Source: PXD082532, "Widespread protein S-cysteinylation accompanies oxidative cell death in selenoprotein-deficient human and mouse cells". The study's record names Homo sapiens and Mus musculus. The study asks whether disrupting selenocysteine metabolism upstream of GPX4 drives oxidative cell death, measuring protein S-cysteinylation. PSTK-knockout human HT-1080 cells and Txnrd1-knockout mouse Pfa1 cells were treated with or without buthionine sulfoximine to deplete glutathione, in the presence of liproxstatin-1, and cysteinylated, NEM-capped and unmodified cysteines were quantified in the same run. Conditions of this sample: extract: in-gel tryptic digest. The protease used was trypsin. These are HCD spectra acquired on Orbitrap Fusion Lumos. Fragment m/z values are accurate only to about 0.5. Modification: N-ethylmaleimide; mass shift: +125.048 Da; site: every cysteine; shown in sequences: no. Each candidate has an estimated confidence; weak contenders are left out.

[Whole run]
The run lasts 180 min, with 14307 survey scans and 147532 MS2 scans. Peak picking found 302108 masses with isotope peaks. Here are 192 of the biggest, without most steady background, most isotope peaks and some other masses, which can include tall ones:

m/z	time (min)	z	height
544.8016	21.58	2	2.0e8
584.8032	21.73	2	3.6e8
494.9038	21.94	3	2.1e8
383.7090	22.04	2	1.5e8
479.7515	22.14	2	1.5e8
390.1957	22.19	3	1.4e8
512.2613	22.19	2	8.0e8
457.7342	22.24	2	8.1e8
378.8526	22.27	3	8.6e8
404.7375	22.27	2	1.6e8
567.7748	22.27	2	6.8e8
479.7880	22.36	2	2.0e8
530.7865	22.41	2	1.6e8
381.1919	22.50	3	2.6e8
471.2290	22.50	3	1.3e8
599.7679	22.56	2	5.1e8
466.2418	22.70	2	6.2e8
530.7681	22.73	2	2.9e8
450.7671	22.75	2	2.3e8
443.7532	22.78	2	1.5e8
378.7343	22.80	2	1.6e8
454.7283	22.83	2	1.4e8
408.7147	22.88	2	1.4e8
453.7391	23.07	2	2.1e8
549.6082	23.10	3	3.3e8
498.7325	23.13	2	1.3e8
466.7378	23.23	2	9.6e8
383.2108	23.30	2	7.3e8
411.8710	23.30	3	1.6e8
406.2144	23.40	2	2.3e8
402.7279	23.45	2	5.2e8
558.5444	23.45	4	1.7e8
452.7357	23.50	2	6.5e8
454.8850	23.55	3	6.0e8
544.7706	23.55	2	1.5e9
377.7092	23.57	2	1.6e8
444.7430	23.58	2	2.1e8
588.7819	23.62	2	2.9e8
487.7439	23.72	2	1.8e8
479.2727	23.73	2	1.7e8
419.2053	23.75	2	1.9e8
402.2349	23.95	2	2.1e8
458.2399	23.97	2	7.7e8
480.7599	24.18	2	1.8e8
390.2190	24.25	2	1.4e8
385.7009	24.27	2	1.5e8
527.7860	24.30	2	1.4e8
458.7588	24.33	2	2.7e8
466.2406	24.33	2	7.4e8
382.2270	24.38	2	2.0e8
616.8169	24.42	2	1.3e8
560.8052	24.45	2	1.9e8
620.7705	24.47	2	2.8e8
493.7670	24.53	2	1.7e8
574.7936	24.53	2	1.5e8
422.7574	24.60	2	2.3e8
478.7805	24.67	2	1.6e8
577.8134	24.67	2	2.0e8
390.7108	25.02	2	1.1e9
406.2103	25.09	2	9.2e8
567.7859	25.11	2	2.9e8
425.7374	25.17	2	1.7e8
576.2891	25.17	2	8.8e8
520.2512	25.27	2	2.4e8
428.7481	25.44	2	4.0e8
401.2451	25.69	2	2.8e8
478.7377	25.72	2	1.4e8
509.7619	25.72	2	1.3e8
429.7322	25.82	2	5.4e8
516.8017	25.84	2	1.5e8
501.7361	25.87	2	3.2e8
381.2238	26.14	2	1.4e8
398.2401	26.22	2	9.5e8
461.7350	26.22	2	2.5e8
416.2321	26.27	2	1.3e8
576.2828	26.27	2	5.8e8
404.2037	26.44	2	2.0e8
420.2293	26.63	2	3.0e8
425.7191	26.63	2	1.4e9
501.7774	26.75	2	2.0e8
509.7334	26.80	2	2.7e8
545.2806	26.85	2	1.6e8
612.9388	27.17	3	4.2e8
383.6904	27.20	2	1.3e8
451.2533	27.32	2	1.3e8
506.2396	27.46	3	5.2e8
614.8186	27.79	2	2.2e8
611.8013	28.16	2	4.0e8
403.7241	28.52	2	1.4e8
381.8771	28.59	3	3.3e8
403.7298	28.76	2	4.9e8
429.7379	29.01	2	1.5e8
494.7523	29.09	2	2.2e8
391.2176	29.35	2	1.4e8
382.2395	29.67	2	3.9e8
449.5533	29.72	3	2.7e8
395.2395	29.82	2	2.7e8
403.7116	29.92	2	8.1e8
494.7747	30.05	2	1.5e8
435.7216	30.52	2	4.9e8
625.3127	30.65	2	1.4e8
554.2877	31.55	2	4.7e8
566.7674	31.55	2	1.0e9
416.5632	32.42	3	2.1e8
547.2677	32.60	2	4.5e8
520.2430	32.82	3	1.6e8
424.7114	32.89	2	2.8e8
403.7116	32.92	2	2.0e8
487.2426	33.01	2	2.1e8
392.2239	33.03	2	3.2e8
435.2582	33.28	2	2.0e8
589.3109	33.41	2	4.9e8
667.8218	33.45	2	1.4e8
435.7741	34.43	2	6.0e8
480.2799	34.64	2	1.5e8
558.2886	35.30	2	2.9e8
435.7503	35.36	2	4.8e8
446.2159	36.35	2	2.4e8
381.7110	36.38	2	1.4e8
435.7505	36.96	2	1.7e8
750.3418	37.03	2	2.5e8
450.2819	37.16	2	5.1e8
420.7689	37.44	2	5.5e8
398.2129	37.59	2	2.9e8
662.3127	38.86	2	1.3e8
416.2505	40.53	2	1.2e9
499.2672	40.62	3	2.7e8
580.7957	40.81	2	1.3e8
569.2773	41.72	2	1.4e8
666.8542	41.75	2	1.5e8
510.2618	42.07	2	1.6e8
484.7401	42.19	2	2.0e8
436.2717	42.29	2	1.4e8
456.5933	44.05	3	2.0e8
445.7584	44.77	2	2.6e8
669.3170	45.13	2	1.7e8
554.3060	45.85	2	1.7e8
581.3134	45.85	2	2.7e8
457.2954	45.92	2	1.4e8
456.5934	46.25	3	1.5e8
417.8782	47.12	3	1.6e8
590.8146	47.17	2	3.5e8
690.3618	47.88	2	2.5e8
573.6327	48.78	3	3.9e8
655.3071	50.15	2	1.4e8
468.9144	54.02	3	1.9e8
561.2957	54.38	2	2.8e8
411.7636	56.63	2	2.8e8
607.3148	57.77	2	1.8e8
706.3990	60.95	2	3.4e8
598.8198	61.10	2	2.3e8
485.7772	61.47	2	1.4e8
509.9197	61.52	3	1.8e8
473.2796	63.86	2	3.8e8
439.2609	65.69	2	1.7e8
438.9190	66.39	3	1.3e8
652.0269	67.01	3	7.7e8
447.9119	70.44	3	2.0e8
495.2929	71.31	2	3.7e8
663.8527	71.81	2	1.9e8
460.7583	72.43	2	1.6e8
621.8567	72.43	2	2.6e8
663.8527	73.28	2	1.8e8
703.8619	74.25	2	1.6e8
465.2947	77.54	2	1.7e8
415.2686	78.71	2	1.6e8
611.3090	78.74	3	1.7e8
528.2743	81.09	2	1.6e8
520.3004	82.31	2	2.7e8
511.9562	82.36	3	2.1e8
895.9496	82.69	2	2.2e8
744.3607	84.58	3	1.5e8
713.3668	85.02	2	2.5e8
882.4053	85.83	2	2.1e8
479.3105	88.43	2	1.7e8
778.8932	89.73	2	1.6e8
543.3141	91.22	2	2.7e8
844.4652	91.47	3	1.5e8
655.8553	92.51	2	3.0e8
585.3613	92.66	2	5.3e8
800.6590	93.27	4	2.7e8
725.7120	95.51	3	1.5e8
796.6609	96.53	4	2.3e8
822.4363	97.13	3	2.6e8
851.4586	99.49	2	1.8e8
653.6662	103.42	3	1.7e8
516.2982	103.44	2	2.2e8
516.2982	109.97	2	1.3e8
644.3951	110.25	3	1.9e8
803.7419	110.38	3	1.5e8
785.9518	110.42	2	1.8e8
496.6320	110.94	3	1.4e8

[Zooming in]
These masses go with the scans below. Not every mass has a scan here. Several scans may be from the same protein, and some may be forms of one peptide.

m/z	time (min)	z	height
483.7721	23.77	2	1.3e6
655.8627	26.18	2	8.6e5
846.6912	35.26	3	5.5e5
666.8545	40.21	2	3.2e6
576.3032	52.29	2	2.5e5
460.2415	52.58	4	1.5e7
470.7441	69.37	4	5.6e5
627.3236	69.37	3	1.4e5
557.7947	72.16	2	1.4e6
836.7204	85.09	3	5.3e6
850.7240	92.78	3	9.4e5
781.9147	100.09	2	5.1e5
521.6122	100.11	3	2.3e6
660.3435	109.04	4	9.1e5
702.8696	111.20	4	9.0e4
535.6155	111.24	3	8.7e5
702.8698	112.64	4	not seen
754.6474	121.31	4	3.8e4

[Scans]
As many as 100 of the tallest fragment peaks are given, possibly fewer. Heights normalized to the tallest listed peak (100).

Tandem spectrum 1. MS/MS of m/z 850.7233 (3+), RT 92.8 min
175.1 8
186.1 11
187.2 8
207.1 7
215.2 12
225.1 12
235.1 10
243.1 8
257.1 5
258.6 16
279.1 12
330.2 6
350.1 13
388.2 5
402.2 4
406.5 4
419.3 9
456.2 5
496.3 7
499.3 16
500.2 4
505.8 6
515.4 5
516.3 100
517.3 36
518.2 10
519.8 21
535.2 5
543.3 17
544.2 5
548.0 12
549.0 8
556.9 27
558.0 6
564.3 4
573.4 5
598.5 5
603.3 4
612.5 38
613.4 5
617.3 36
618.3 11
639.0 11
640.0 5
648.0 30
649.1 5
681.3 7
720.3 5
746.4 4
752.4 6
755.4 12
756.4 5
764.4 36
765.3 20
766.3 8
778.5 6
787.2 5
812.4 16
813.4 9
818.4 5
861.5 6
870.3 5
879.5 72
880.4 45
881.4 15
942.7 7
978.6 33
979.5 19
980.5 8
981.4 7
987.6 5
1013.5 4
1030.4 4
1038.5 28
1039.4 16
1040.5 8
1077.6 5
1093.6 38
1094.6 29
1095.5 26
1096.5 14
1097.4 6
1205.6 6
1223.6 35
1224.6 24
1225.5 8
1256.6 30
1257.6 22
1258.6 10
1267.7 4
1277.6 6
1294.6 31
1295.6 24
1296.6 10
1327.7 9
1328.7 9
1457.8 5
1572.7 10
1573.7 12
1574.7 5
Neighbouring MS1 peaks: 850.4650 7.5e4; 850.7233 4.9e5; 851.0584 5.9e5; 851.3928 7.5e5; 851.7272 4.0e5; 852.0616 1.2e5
Labelled peaks: 175.1 [y1] | 215.2 [a2] | 225.1 [b2-H2O] | 243.1 [b2] | 388.2 [b3-H2O] | 419.3 [y3] | 499.3 [y4-NH3] | 500.2 [y4-NH3 iso1] | 516.3 [y4] | 517.3 [y4 iso1] | 519.8 [b9²⁺] | 543.3 [b4] | 544.2 [b4 iso1] | 603.3 [b11-H2O²⁺] | 612.5 [b11²⁺] | 617.3 [y5] | 618.3 [y5 iso1] | 639.0 [b12-H2O²⁺] | 648.0 [b12²⁺] | 746.4 [y6-H2O] | 755.4 [b6] | 756.4 [b6 iso1] | 764.4 [y6] | 765.3 [y6 iso1] | 812.4 [b7] | 813.4 [b7 iso1] | 879.5 [y7] | 880.4 [y7 iso1] | 978.6 [y8] | 979.5 [y8 iso1] | 1038.5 [b9] | 1039.4 [b9 iso1] | 1093.6 [y9] | 1094.6 [y9 iso1] | 1223.6 [b11] | 1224.6 [b11 iso1] | 1256.6 [y10] | 1257.6 [y10 iso1] | 1277.6 [b12-NH3] | 1294.6 [b12] | 1295.6 [b12 iso1] | 1327.7 [y11] | 1328.7 [y11 iso1] | 1457.8 [b13] | 1572.7 [b14] | 1573.7 [b14 iso1]
Suggested sequence: [Acetyl]-VTYHPDGPEGQAYDVDFTPPFR
Est. probability: 0.50

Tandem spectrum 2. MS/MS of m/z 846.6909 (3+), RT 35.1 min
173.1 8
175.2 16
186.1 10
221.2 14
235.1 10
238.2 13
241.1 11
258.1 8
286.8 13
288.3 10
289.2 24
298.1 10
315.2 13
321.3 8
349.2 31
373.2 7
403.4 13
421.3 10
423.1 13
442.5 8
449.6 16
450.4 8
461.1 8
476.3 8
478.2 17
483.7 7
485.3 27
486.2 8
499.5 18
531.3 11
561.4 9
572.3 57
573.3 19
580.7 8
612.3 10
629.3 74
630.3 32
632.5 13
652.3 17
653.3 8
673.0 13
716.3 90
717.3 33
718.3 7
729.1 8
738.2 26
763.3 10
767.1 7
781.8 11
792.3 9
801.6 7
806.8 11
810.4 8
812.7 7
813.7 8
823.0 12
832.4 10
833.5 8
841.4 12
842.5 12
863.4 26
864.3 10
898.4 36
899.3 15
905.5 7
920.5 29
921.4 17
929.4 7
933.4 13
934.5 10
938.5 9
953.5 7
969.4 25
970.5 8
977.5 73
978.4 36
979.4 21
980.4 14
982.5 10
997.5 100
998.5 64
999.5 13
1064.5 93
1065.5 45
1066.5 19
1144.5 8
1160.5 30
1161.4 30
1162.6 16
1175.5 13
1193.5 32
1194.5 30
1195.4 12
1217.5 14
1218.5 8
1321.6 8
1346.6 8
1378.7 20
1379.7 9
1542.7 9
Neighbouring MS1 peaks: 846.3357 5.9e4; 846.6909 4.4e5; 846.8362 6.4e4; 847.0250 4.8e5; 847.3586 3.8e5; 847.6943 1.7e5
Labelled peaks: 175.2 [y1] | 238.2 [y4²⁺] | 258.1 [a2] | 286.8 [y5²⁺] | 289.2 [y2] | 315.2 [y6²⁺] | 421.3 [b7²⁺] | 423.1 [b3] | 449.6 [b8²⁺] | 499.5 [b9²⁺] | 572.3 [y5] | 573.3 [y5 iso1] | 580.7 [b10²⁺] | 612.3 [y6-NH3] | 629.3 [y6] | 630.3 [y6 iso1] | 652.3 [y13-H2O²⁺] | 716.3 [y7] | 717.3 [y7 iso1] | 781.8 [b14²⁺] | 841.4 [b7] | 863.4 [y8] | 864.3 [y8 iso1] | 898.4 [b8] | 899.3 [b8 iso1] | 920.5 [y9] | 921.4 [y9 iso1] | 969.4 [a9] | 977.5 [y10] | 978.4 [y10 iso1] | 997.5 [b9] | 998.5 [b9 iso1] | 1064.5 [y11] | 1065.5 [y11 iso1] | 1160.5 [b10] | 1175.5 [y12-H2O or y23-H2O²⁺] | 1193.5 [y12] | 1194.5 [y12 iso1] | 1217.5 [b11] | 1218.5 [b11 iso1] | 1321.6 [y13] | 1378.7 [y14] | 1379.7 [y14 iso1]
Suggested sequence: [Acetyl]-QDHPSSM[Oxidation]GVYGQESGGFSGPGENR
Est. probability: 0.85

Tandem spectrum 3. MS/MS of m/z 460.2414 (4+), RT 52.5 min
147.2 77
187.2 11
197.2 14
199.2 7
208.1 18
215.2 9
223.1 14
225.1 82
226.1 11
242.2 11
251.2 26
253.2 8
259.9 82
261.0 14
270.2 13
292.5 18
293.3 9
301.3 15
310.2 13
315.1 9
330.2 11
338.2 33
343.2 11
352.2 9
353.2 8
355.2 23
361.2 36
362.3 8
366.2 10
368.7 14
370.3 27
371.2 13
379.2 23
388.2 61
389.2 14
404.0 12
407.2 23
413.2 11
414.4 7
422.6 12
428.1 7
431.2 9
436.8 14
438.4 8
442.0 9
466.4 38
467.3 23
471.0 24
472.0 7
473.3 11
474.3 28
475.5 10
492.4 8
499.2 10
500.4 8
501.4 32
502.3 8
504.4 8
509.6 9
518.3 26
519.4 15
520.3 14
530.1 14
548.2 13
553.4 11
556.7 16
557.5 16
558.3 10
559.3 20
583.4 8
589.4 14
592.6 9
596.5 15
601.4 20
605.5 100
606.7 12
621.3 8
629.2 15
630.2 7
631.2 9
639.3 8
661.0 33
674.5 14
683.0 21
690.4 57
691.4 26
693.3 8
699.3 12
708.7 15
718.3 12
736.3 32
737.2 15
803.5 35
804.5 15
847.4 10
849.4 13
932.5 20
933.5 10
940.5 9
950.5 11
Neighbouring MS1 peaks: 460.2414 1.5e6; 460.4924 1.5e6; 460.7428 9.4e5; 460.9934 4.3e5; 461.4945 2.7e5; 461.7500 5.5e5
Labelled peaks: 147.2 [y1] | 223.1 [a2] | 251.2 [b2 or b4²⁺] | 315.1 [b5²⁺] | 361.2 [y3] | 362.3 [y3 iso1] | 388.2 [b3] | 389.2 [b3 iso1] | 471.0 [y8²⁺] | 474.3 [y4] | 475.5 [y4 iso1] | 501.4 [b4] | 502.3 [b4 iso1] | 518.3 [b9²⁺] | 556.7 [y10²⁺] | 589.4 [y5] | 605.5 [y11²⁺] | 629.2 [b5] | 630.2 [b5 iso1] | 683.0 [b12²⁺] | 690.4 [y6] | 691.4 [y6 iso1] | 803.5 [y7] | 804.5 [y7 iso1] | 940.5 [y8]
Suggested sequence: YSHLQPGDHLTDITLK
Est. probability: 0.99

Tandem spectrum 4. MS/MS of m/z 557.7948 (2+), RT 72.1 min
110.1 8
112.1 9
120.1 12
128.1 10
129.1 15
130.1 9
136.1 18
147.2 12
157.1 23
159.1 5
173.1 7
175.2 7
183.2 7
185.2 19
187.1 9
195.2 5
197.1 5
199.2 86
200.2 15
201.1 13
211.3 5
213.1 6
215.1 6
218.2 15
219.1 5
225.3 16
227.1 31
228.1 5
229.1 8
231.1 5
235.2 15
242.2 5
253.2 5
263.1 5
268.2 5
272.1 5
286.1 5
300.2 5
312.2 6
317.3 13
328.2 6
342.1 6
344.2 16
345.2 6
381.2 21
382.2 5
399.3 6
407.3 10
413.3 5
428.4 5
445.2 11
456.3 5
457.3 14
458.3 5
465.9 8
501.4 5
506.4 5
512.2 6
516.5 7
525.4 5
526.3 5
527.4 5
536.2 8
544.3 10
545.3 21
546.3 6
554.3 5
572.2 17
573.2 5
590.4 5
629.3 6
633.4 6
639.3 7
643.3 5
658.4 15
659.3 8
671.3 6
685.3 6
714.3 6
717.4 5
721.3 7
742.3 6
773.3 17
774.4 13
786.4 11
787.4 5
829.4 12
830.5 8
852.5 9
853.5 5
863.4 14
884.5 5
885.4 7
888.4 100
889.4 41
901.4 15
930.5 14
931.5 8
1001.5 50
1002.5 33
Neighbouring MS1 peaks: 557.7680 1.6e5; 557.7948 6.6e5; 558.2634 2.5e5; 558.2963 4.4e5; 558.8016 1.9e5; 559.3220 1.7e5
Labelled peaks: 129.1 [y1-H2O] | 147.2 [y1] | 199.2 [a2] | 218.2 [y2] | 227.1 [b2] | 317.3 [y3] | 342.1 [b3] | 457.3 [b4] | 458.3 [b4 iso1] | 545.3 [y4] | 546.3 [y4 iso1] | 658.4 [y5] | 659.3 [y5 iso1] | 773.3 [y6] | 888.4 [y7] | 889.4 [y7 iso1] | 1001.5 [y8] | 1002.5 [y8 iso1]
Suggested sequence: ILDDICVAK
Est. probability: 0.99

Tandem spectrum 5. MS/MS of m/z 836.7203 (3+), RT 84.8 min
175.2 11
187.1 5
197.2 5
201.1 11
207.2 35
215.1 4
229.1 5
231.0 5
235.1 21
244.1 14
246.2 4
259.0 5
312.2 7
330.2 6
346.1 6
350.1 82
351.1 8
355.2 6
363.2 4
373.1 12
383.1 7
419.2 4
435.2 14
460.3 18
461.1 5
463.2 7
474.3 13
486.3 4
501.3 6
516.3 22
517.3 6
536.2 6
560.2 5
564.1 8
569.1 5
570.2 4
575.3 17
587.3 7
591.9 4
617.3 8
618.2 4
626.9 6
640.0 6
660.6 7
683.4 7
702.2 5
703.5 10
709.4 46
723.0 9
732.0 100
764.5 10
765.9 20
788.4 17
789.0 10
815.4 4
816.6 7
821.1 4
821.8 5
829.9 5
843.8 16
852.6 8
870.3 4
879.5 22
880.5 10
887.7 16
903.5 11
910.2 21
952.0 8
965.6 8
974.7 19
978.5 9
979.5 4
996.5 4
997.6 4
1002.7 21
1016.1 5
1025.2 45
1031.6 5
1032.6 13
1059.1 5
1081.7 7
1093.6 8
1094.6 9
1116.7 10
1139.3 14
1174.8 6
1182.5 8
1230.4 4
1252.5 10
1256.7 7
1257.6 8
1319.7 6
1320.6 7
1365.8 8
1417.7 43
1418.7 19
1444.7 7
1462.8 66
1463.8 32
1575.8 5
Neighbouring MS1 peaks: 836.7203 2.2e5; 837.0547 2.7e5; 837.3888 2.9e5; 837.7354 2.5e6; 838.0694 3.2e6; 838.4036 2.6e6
Labelled peaks: 175.2 [y1] | 201.1 [b2] | 346.1 [b3-H2O] | 419.2 [y3] | 501.3 [b4] | 516.3 [y4] | 517.3 [y4 iso1] | 617.3 [y5] | 618.2 [y5 iso1] | 626.9 [b12²⁺] | 764.5 [y6] | 765.9 [b14²⁺] | 815.4 [b15²⁺] | 879.5 [y7] | 880.5 [y7 iso1] | 978.5 [y8] | 979.5 [y8 iso1] | 996.5 [b9] | 1093.6 [y9] | 1252.5 [b12] | 1256.7 [y10]
Suggested sequence: VTYHPDGPEGQAYDVDFTPPFR
Est. probability: 0.90

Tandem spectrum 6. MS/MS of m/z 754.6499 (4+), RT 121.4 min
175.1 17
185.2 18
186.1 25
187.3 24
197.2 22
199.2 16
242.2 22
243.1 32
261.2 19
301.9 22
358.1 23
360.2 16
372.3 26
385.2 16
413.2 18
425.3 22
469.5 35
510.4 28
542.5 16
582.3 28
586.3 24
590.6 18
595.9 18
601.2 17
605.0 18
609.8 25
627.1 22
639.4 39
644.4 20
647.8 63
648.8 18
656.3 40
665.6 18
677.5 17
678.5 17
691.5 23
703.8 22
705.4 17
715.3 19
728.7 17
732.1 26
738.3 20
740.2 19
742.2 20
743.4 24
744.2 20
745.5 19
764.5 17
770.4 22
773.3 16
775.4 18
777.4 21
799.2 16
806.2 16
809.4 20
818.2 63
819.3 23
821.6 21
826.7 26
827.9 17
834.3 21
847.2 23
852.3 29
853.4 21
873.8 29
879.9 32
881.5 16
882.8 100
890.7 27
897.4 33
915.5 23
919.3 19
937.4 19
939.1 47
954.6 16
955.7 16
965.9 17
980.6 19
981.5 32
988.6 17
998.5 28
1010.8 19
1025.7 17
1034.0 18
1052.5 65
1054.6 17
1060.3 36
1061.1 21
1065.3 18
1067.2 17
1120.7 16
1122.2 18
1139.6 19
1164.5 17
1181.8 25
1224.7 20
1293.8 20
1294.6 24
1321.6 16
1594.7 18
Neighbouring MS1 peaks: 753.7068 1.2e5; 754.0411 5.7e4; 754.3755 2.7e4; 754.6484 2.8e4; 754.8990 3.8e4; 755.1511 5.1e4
Labelled peaks: 175.1 [y1] | 358.1 [y6²⁺] | 385.2 [a3 or b6²⁺] | 413.2 [b3] | 586.3 [y5] | 639.4 [b5-NH3] | 647.8 [y11²⁺] | 656.3 [b5] | 691.5 [b12²⁺] | 703.8 [y12²⁺] | 715.3 [y6] | 818.2 [y14²⁺] | 852.3 [y7] | 882.8 [y15²⁺] | 897.4 [b7] | 939.1 [y16²⁺] | 981.5 [y8] | 1052.5 [y9] | 1060.3 [y19²⁺] | 1139.6 [b10]
Suggested sequence: [Acetyl]-KLEDQLQGGQLEEVILQAEHELNLAR
Est. probability: 0.40
Not ruled out: K[Acetyl]LEDQLQGGQLEEVILQAEHELNLAR (0.10)

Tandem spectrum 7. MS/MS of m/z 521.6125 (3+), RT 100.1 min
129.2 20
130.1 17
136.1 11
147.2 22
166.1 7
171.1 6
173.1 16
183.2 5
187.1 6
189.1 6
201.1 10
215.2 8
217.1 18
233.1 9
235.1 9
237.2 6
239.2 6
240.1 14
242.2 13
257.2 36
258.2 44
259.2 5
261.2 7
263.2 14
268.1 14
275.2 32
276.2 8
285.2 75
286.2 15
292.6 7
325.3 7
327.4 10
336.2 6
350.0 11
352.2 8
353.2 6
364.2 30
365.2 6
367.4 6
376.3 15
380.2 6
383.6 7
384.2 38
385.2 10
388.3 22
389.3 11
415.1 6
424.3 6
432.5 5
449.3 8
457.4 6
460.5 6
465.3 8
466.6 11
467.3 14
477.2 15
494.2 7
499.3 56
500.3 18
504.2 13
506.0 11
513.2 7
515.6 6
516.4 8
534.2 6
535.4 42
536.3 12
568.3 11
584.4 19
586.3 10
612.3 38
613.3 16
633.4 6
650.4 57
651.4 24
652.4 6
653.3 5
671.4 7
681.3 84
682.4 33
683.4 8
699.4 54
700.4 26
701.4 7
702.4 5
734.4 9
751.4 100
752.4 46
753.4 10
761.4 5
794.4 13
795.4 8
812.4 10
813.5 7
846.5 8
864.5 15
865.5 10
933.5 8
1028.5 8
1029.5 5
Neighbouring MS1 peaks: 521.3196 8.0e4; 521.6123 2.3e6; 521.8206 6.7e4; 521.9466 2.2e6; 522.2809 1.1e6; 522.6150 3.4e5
Labelled peaks: 129.2 [y1-H2O] | 147.2 [y1] | 257.2 [a2 or y2-H2O] | 258.2 [y2-NH3] | 275.2 [y2] | 285.2 [b2] | 376.3 [y6²⁺] | 384.2 [b3] | 385.2 [b3 iso1] | 388.3 [y3] | 457.4 [b8²⁺] | 499.3 [b4] | 500.3 [b4 iso1] | 506.0 [b9-H2O²⁺] | 535.4 [y4] | 536.3 [y4 iso1] | 584.4 [a5] | 612.3 [b5] | 613.3 [b5 iso1] | 633.4 [y5-NH3] | 650.4 [y5] | 651.4 [y5 iso1] | 681.3 [b6-H2O] | 682.4 [b6-H2O iso1] | 699.4 [b6] | 700.4 [b6 iso1] | 734.4 [y6-NH3] | 751.4 [y6] | 752.4 [y6 iso1] | 794.4 [b7-H2O] | 795.4 [b7-H2O iso1] | 812.4 [b7] | 846.5 [y7-H2O] | 864.5 [y7] | 865.5 [y7 iso1] | 933.5 [y8-H2O] | 1028.5 [b9] | 1029.5 [b9 iso1]
Suggested sequence: FHVDISLTDFIQK
Est. probability: 0.99

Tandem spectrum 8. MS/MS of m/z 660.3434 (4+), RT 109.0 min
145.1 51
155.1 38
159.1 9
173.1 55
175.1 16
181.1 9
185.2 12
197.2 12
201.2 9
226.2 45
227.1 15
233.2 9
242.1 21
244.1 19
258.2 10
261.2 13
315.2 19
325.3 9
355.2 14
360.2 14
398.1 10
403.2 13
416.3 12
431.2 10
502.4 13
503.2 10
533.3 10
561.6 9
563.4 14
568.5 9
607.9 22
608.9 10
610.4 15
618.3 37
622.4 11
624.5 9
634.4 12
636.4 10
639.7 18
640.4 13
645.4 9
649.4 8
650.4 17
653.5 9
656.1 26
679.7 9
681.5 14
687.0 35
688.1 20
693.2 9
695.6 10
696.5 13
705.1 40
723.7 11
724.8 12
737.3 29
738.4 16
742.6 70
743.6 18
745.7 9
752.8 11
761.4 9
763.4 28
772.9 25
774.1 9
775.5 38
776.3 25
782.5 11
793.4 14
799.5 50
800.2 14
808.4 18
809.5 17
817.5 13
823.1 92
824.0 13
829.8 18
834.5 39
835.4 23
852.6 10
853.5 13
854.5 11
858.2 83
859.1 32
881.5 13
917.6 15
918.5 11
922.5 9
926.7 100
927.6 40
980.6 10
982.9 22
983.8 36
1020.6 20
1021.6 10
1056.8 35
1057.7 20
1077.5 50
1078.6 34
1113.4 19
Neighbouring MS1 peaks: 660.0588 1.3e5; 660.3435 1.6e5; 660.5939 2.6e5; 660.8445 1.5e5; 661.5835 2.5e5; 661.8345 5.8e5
Labelled peaks: 145.1 [a2] | 155.1 [b2-H2O] | 159.1 [imm(W)] | 173.1 [b2] | 175.1 [y1] | 226.2 [b3-H2O] | 244.1 [b3] | 315.2 [b4] | 416.3 [y4] | 563.4 [y5] | 618.3 [y18³⁺] | 634.4 [y6] | 687.0 [y13²⁺] | 705.1 [y20³⁺] | 742.6 [y21³⁺] | 763.4 [y7] | 775.5 [y22³⁺] | 799.5 [y23³⁺] | 823.1 [y24³⁺] | 834.5 [y8] | 835.4 [y8 iso1] | 858.2 [y17²⁺] | 926.7 [y18²⁺] | 982.9 [y19²⁺] | 1020.6 [y9] | 1021.6 [y9 iso1] | 1056.8 [y20²⁺] | 1077.5 [y10] | 1078.6 [y10 iso1] | 1113.4 [y21²⁺]
Suggested sequence: ATAAVIFLHGLGDTGHGWAEAFAGIR
Est. probability: 0.99

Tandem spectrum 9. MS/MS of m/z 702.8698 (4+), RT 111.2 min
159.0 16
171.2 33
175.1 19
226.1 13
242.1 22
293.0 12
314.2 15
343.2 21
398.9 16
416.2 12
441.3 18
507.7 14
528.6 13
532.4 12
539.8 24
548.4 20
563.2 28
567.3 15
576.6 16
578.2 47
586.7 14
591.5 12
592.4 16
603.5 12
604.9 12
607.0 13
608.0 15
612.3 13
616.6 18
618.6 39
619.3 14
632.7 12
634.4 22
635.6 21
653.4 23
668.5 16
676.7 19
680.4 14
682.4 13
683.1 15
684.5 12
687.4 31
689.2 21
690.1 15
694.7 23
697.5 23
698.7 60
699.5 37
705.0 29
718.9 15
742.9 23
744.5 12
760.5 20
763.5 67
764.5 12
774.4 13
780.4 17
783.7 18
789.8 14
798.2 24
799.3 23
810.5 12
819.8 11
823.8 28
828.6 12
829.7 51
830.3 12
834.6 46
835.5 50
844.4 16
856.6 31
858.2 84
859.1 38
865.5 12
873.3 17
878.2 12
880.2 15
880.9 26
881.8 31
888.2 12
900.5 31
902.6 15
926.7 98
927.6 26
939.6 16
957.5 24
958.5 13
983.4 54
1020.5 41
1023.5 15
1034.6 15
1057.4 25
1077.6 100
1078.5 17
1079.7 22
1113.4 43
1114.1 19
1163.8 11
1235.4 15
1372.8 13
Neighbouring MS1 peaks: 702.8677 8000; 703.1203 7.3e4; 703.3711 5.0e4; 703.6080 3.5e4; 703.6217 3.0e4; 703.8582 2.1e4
Compared with scan 8, the neutral mass is about 170.11 Da heavier. Recurring here: scan 8's y7, y8, y9, y10, y17²⁺, y18²⁺, y19²⁺ and y21²⁺. Shifted by that mass, divided by the ion's charge: that scan's b2 to 343.2 (b3 here), y23³⁺ to 856.6 (y25³⁺ here).
Labelled peaks: 171.2 [b1] | 175.1 [y1] | 242.1 [b2] | 343.2 [b3] | 416.2 [y4] | 563.2 [y5] | 576.6 [b11²⁺] | 578.2 [b17³⁺] | 608.0 [y11²⁺] | 634.4 [y6] | 680.4 [b7-NH3] | 697.5 [b7] | 698.7 [precursor-H2O⁴⁺] | 718.9 [b14²⁺] | 744.5 [y14²⁺] | 760.5 [b15-H2O²⁺] | 763.5 [y7] | 764.5 [y7 iso1] | 798.2 [b16²⁺] | 829.7 [y16²⁺] | 834.6 [y8] | 844.4 [b8] | 856.6 [y25³⁺] | 858.2 [y17²⁺] | 926.7 [y18²⁺] | 939.6 [b9-H2O] | 957.5 [b9] | 958.5 [b9 iso1] | 983.4 [y19²⁺] | 1020.5 [y9] | 1023.5 [b20²⁺] | 1077.6 [y10] | 1078.5 [y10 iso1] | 1113.4 [y21²⁺] | 1372.8 [y13]
Suggested sequence: [Acetyl]-KATAAVIFLHGLGDTGHGWAEAFAGIR
Est. probability: 0.85

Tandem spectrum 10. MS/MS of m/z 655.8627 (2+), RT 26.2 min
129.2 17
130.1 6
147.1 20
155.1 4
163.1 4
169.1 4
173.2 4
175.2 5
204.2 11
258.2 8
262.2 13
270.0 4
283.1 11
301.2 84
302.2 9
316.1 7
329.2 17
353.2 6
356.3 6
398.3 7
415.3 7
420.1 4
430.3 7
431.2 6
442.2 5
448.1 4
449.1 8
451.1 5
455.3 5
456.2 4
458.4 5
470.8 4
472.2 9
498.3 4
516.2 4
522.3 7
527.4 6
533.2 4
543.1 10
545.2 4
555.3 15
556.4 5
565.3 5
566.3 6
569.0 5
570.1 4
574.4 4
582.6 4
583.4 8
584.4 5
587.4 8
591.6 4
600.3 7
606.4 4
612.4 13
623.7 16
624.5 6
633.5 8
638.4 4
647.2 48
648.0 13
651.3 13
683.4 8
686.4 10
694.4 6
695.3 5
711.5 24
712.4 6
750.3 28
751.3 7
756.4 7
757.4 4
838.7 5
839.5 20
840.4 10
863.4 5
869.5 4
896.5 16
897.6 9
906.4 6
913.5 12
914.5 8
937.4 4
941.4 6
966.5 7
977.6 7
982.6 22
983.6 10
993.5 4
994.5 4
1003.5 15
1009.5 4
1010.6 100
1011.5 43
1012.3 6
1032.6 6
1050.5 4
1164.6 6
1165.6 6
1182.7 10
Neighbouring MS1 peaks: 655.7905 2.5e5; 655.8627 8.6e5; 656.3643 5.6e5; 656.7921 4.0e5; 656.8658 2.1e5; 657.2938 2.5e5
Labelled peaks: 129.2 [a1 or y1-H2O] | 147.1 [y1] | 204.2 [y2] | 283.1 [y3-H2O] | 301.2 [y3 or a3] | 329.2 [b3] | 398.3 [y4-NH3] | 415.3 [y4] | 442.2 [b4] | 455.3 [y5-NH3] | 472.2 [y5] | 527.4 [a5] | 555.3 [b5] | 556.4 [b5 iso1] | 583.4 [y6-NH3] | 600.3 [y6] | 612.4 [b6] | 647.2 [precursor-H2O²⁺] | 683.4 [a7] | 694.4 [b7-NH3] | 711.5 [b7] | 712.4 [b7 iso1] | 756.4 [y8] | 757.4 [y8 iso1] | 839.5 [b8] | 840.4 [b8 iso1] | 869.5 [y9] | 896.5 [b9] | 897.6 [b9 iso1] | 982.6 [y10] | 983.6 [y10 iso1] | 993.5 [b10-NH3] | 1010.6 [b10] | 1011.5 [b10 iso1] | 1164.6 [b12] | 1165.6 [b12 iso1]
Suggested sequence: RGDIIGVQGNPGK
Est. probability: 0.99

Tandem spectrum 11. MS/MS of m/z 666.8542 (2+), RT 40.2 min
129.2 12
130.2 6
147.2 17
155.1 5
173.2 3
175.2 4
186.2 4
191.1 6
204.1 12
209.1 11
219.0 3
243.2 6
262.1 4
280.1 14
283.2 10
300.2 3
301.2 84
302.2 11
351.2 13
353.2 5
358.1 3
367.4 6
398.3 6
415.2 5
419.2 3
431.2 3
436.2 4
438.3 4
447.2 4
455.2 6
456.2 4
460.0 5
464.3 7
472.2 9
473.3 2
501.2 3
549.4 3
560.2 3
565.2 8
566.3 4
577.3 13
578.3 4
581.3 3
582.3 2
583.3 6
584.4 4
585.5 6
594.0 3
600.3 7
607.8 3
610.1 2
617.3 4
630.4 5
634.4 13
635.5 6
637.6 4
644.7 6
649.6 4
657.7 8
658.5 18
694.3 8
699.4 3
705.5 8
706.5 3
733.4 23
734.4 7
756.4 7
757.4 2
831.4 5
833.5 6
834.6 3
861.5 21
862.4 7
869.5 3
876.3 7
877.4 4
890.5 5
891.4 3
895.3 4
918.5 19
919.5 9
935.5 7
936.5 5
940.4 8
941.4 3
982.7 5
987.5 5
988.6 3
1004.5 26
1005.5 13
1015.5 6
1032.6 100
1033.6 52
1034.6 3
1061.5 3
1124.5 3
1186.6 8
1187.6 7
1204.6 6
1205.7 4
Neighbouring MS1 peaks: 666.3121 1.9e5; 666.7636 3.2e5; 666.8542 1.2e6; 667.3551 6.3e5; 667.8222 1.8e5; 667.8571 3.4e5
Compared with scan 10, this peptide measures about 21.98 Da heavier. Shared peaks include scan 10's y1, y2, y4, y5, y6, y8, y9 and y10. Shifted by that mass: that scan's b3 to 351.2, b4 to 464.3, b5 to 577.3, b6 to 634.4, b7 to 733.4.
Labelled peaks: 129.2 [a1 or y1-H2O] | 147.2 [y1] | 204.1 [y2] | 283.2 [y3-H2O] | 301.2 [y3] | 351.2 [b3] | 398.3 [y4-NH3] | 415.2 [y4] | 436.2 [a4] | 447.2 [b4-NH3] | 455.2 [y5-NH3] | 464.3 [b4] | 472.2 [y5] | 473.3 [y5 iso1] | 549.4 [a5] | 577.3 [b5] | 578.3 [b5 iso1] | 583.3 [y6-NH3] | 600.3 [y6] | 617.3 [b6-NH3] | 634.4 [b6] | 635.5 [b6 iso1] | 699.4 [y7] | 733.4 [b7] | 734.4 [b7 iso1] | 756.4 [y8] | 757.4 [y8 iso1] | 833.5 [a8] | 861.5 [b8] | 862.4 [b8 iso1] | 869.5 [y9] | 890.5 [a9] | 918.5 [b9] | 919.5 [b9 iso1] | 982.7 [y10] | 1004.5 [a10] | 1015.5 [b10-NH3] | 1032.6 [b10] | 1033.6 [b10 iso1] | 1186.6 [b12] | 1187.6 [b12 iso1]
Suggested sequence: RGDIIGVQGNPGK + a sodium ion in place of a proton (+21.982 Da) (site open)
Est. probability: 0.90

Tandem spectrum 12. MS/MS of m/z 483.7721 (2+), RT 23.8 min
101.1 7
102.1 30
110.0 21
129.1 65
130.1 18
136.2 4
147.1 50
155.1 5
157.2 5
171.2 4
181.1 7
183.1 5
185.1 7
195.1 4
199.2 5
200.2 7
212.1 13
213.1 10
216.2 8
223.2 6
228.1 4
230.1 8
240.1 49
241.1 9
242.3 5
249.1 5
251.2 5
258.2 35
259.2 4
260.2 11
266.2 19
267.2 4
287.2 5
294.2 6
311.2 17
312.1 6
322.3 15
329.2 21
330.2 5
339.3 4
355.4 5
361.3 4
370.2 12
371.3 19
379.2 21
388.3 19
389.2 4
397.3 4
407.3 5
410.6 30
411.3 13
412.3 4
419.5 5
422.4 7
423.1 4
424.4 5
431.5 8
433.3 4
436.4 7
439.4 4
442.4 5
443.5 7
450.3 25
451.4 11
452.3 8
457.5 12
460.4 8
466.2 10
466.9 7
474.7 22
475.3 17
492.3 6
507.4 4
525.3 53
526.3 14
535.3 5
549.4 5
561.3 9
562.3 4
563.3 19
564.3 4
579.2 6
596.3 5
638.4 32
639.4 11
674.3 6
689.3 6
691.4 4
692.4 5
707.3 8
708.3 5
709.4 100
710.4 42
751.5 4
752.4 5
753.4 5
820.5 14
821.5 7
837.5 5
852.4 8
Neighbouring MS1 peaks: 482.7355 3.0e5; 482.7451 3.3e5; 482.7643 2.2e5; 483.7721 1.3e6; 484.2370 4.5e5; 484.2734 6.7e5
Labelled peaks: 102.1 [a1] | 110.0 [imm(H)] | 129.1 [y1-H2O] | 147.1 [y1] | 230.1 [a2] | 240.1 [b2-H2O] | 258.2 [b2] | 260.2 [y2] | 311.2 [b3-H2O] | 329.2 [b3] | 370.2 [y3-H2O] | 371.3 [y3-NH3] | 388.3 [y3] | 389.2 [y3 iso1] | 474.7 [precursor-H2O²⁺] | 525.3 [y4] | 526.3 [y4 iso1] | 561.3 [b5-H2O] | 638.4 [y5] | 639.4 [y5 iso1] | 689.3 [b6-H2O] | 707.3 [b6] | 709.4 [y6] | 710.4 [y6 iso1] | 820.5 [b7] | 821.5 [b7 iso1] | 837.5 [y7]
Suggested sequence: [Acetyl]-SQAIHQLK
Est. probability: 0.80

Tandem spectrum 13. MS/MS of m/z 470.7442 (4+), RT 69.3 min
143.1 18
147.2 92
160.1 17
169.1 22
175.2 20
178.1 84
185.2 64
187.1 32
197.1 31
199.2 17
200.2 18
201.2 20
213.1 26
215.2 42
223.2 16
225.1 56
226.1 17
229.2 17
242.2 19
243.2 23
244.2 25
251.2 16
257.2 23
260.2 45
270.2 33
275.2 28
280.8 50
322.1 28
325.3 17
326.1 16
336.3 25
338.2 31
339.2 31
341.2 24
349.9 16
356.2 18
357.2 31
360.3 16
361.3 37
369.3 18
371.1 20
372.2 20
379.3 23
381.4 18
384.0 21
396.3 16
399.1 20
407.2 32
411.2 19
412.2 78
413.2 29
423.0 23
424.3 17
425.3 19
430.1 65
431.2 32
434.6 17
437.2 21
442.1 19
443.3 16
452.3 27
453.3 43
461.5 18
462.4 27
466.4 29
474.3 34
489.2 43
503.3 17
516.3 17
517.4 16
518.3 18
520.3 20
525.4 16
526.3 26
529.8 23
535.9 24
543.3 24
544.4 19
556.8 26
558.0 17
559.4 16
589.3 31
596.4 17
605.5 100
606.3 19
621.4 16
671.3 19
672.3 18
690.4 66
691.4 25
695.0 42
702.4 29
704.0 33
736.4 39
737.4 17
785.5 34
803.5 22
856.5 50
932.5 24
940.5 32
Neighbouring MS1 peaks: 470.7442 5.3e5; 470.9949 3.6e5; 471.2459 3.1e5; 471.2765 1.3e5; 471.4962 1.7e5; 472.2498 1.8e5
Relative to scan 3, the neutral mass is about 42.01 Da heavier. Shared peaks include that scan's y1, y3, y4, y5, y6, y7, y10²⁺ and y11²⁺. Moved by the same mass, divided by the ion's charge: that scan's b3 to 430.1, b4 to 543.3, b5 to 671.3, b5²⁺ to 336.3, b12²⁺ to 704.0.
Labelled peaks: 147.2 [y1] | 178.1 [a1] | 242.2 [y2-H2O] | 243.2 [y2-NH3] | 260.2 [y2] | 275.2 [b2-H2O] | 336.3 [b5²⁺] | 361.3 [y3] | 412.2 [b3-H2O] | 430.1 [b3] | 474.3 [y4] | 543.3 [b4] | 556.8 [y10²⁺] | 589.3 [y5] | 605.5 [y11²⁺] | 671.3 [b5] | 690.4 [y6] | 691.4 [y6 iso1] | 704.0 [b12²⁺] | 803.5 [y7] | 940.5 [b8 or y8]
Suggested sequence: [Acetyl]-YSHLQPGDHLTDITLK
Est. probability: 0.85

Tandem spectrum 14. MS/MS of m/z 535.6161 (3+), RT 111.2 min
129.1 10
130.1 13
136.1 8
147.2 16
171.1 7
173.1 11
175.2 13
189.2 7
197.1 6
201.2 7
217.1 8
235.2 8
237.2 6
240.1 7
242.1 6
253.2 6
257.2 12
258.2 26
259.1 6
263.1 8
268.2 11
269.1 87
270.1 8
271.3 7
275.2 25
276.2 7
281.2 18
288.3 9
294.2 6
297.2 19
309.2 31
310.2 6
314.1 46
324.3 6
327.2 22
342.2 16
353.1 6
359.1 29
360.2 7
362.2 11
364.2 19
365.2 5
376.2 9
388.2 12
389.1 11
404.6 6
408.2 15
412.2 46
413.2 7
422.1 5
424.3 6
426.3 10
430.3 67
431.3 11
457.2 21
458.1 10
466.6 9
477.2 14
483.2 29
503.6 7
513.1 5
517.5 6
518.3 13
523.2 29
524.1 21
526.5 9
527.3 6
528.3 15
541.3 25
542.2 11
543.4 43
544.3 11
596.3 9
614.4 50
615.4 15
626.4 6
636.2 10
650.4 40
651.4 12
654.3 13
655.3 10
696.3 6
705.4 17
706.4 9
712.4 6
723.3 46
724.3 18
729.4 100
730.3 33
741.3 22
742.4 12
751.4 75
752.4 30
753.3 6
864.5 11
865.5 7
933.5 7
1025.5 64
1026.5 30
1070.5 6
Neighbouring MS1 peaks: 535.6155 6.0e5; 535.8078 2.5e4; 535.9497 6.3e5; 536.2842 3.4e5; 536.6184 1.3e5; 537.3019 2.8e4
Compared with scan 7, this peptide measures about 42.01 Da heavier. Recurring here: scan 7's y1, y2, y3, y5, y6, y6²⁺ and y7. Shifted by that mass: that scan's b2 to 327.2, b3 to 426.3, b4 to 541.3, b5 to 654.3, b6 to 741.3.
Labelled peaks: 129.1 [y1-H2O] | 130.1 [y1-NH3] | 147.2 [y1] | 257.2 [y2-H2O] | 258.2 [y2-NH3] | 268.2 [y4²⁺] | 275.2 [y2] | 309.2 [b2-H2O] | 327.2 [b2] | 362.2 [b6-H2O²⁺] | 376.2 [y6²⁺] | 388.2 [y3] | 408.2 [b3-H2O] | 426.3 [b3] | 518.3 [y4-NH3] | 523.2 [b4-H2O] | 541.3 [b4] | 542.2 [b4 iso1] | 626.4 [a5] | 650.4 [y5] | 651.4 [y5 iso1] | 654.3 [b5] | 723.3 [b6-H2O] | 724.3 [b6-H2O iso1] | 741.3 [b6] | 742.4 [b6 iso1] | 751.4 [y6] | 752.4 [y6 iso1] | 864.5 [y7] | 865.5 [y7 iso1] | 933.5 [y8-H2O] | 1070.5 [b9]
Suggested sequence: [Acetyl]-FHVDISLTDFIQK
Est. probability: 0.75

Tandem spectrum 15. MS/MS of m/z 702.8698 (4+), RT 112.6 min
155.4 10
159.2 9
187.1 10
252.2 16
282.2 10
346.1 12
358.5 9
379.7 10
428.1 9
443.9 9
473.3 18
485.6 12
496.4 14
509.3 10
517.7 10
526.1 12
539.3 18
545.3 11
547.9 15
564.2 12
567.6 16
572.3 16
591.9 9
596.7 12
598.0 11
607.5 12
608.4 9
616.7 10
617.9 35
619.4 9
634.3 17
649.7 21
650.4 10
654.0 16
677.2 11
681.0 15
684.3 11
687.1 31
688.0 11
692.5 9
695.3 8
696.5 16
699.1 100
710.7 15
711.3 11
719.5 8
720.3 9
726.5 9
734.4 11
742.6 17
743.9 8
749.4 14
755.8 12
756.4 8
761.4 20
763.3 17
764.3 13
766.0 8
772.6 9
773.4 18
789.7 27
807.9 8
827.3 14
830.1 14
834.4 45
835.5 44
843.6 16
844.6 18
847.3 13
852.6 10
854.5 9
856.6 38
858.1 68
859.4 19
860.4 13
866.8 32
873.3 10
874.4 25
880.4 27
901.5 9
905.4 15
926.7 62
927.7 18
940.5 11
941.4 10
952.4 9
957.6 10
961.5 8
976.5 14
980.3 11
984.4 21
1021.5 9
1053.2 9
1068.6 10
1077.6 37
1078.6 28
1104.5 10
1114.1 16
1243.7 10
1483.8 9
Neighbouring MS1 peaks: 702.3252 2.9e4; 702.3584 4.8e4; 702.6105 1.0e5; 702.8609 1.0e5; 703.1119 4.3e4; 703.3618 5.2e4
Labelled peaks: 159.2 [imm(W)] | 545.3 [y5-H2O] | 617.9 [y18³⁺] | 634.3 [y6] | 687.1 [y13²⁺] | 763.3 [y7] | 834.4 [y8] | 844.6 [b8] | 856.6 [y25³⁺] | 858.1 [y17²⁺] | 866.8 [b17²⁺] | 926.7 [y18²⁺] | 957.6 [b9] | 1077.6 [y10] | 1078.6 [y10 iso1]
Suggested sequence: [Acetyl]-KATAAVIFLHGLGDTGHGWAEAFAGIR
Est. probability: 0.15
Not ruled out: K[Acetyl]ATAAVIFLHGLGDTGHGWAEAFAGIR (0.10)

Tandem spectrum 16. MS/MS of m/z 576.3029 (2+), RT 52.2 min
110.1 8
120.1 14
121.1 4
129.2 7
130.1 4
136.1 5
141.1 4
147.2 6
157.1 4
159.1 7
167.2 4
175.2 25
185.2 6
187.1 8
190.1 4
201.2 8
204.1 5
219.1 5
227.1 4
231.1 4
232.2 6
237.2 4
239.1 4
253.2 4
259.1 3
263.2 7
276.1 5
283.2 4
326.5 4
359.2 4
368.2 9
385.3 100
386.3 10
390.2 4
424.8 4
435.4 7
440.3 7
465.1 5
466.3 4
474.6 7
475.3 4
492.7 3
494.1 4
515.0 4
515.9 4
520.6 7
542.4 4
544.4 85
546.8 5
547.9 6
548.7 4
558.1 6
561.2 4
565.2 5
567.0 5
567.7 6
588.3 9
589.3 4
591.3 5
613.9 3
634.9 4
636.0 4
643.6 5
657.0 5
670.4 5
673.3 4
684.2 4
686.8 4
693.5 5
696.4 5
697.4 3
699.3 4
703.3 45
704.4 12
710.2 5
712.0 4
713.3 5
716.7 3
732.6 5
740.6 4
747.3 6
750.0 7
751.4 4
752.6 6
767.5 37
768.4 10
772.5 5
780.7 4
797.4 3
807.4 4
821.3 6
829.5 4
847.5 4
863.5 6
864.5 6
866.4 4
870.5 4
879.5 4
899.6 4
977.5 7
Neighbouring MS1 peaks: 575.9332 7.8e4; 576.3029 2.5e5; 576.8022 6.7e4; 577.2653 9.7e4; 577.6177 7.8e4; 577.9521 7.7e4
Labelled peaks: nothing assigned
Suggested sequence: unassigned

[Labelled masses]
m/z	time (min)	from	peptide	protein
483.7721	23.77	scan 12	[Acetyl]-SQAIHQLK (uncertain)	KARS1, if the peptide is right
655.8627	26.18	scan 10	RGDIIGVQGNPGK	KARS1
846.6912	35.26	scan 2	[Acetyl]-QDHPSSM[Oxidation]GVYGQESGGFSGPGENR	EWSR1
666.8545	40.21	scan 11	RGDIIGVQGNPGK + a sodium ion in place of a proton (+21.982 Da) (site open)	KARS1
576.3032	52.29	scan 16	not assigned	-
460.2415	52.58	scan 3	YSHLQPGDHLTDITLK	KARS1
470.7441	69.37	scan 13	[Acetyl]-YSHLQPGDHLTDITLK	KARS1
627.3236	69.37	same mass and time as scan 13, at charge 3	[Acetyl]-YSHLQPGDHLTDITLK	KARS1
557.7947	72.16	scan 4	ILDDICVAK	KARS1
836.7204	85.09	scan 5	VTYHPDGPEGQAYDVDFTPPFR	KARS1
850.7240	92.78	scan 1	[Acetyl]-VTYHPDGPEGQAYDVDFTPPFR (uncertain)	KARS1, if the peptide is right
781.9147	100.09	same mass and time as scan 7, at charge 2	FHVDISLTDFIQK	KARS1
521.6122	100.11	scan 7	FHVDISLTDFIQK	KARS1
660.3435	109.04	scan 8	ATAAVIFLHGLGDTGHGWAEAFAGIR	LYPLA1
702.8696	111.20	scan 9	[Acetyl]-KATAAVIFLHGLGDTGHGWAEAFAGIR	LYPLA1
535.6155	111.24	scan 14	[Acetyl]-FHVDISLTDFIQK (uncertain)	KARS1, if the peptide is right
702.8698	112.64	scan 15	[Acetyl]-KATAAVIFLHGLGDTGHGWAEAFAGIR (only a guess)	LYPLA1, if the peptide is right
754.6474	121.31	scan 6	[Acetyl]-KLEDQLQGGQLEEVILQAEHELNLAR (only a guess)	NDUFA5, if the peptide is right

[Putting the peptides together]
- Scans 3, 4, 5, 7, 10, 11 and 13: 5 peptides of Lysine--tRNA ligase (KARS1, Q15046, Homo sapiens). These scans cover residues 99-127, 178-190, 371-392 and 422-430 of its 597 residues. Scans 1, 12 and 14 may belong here too.
- Scans 8 and 9: 2 peptides of Acyl-protein thioesterase 1 (LYPLA1, O75608, Homo sapiens). These scans cover residues 19-45 of its 230 residues. Scan 15 may belong here too.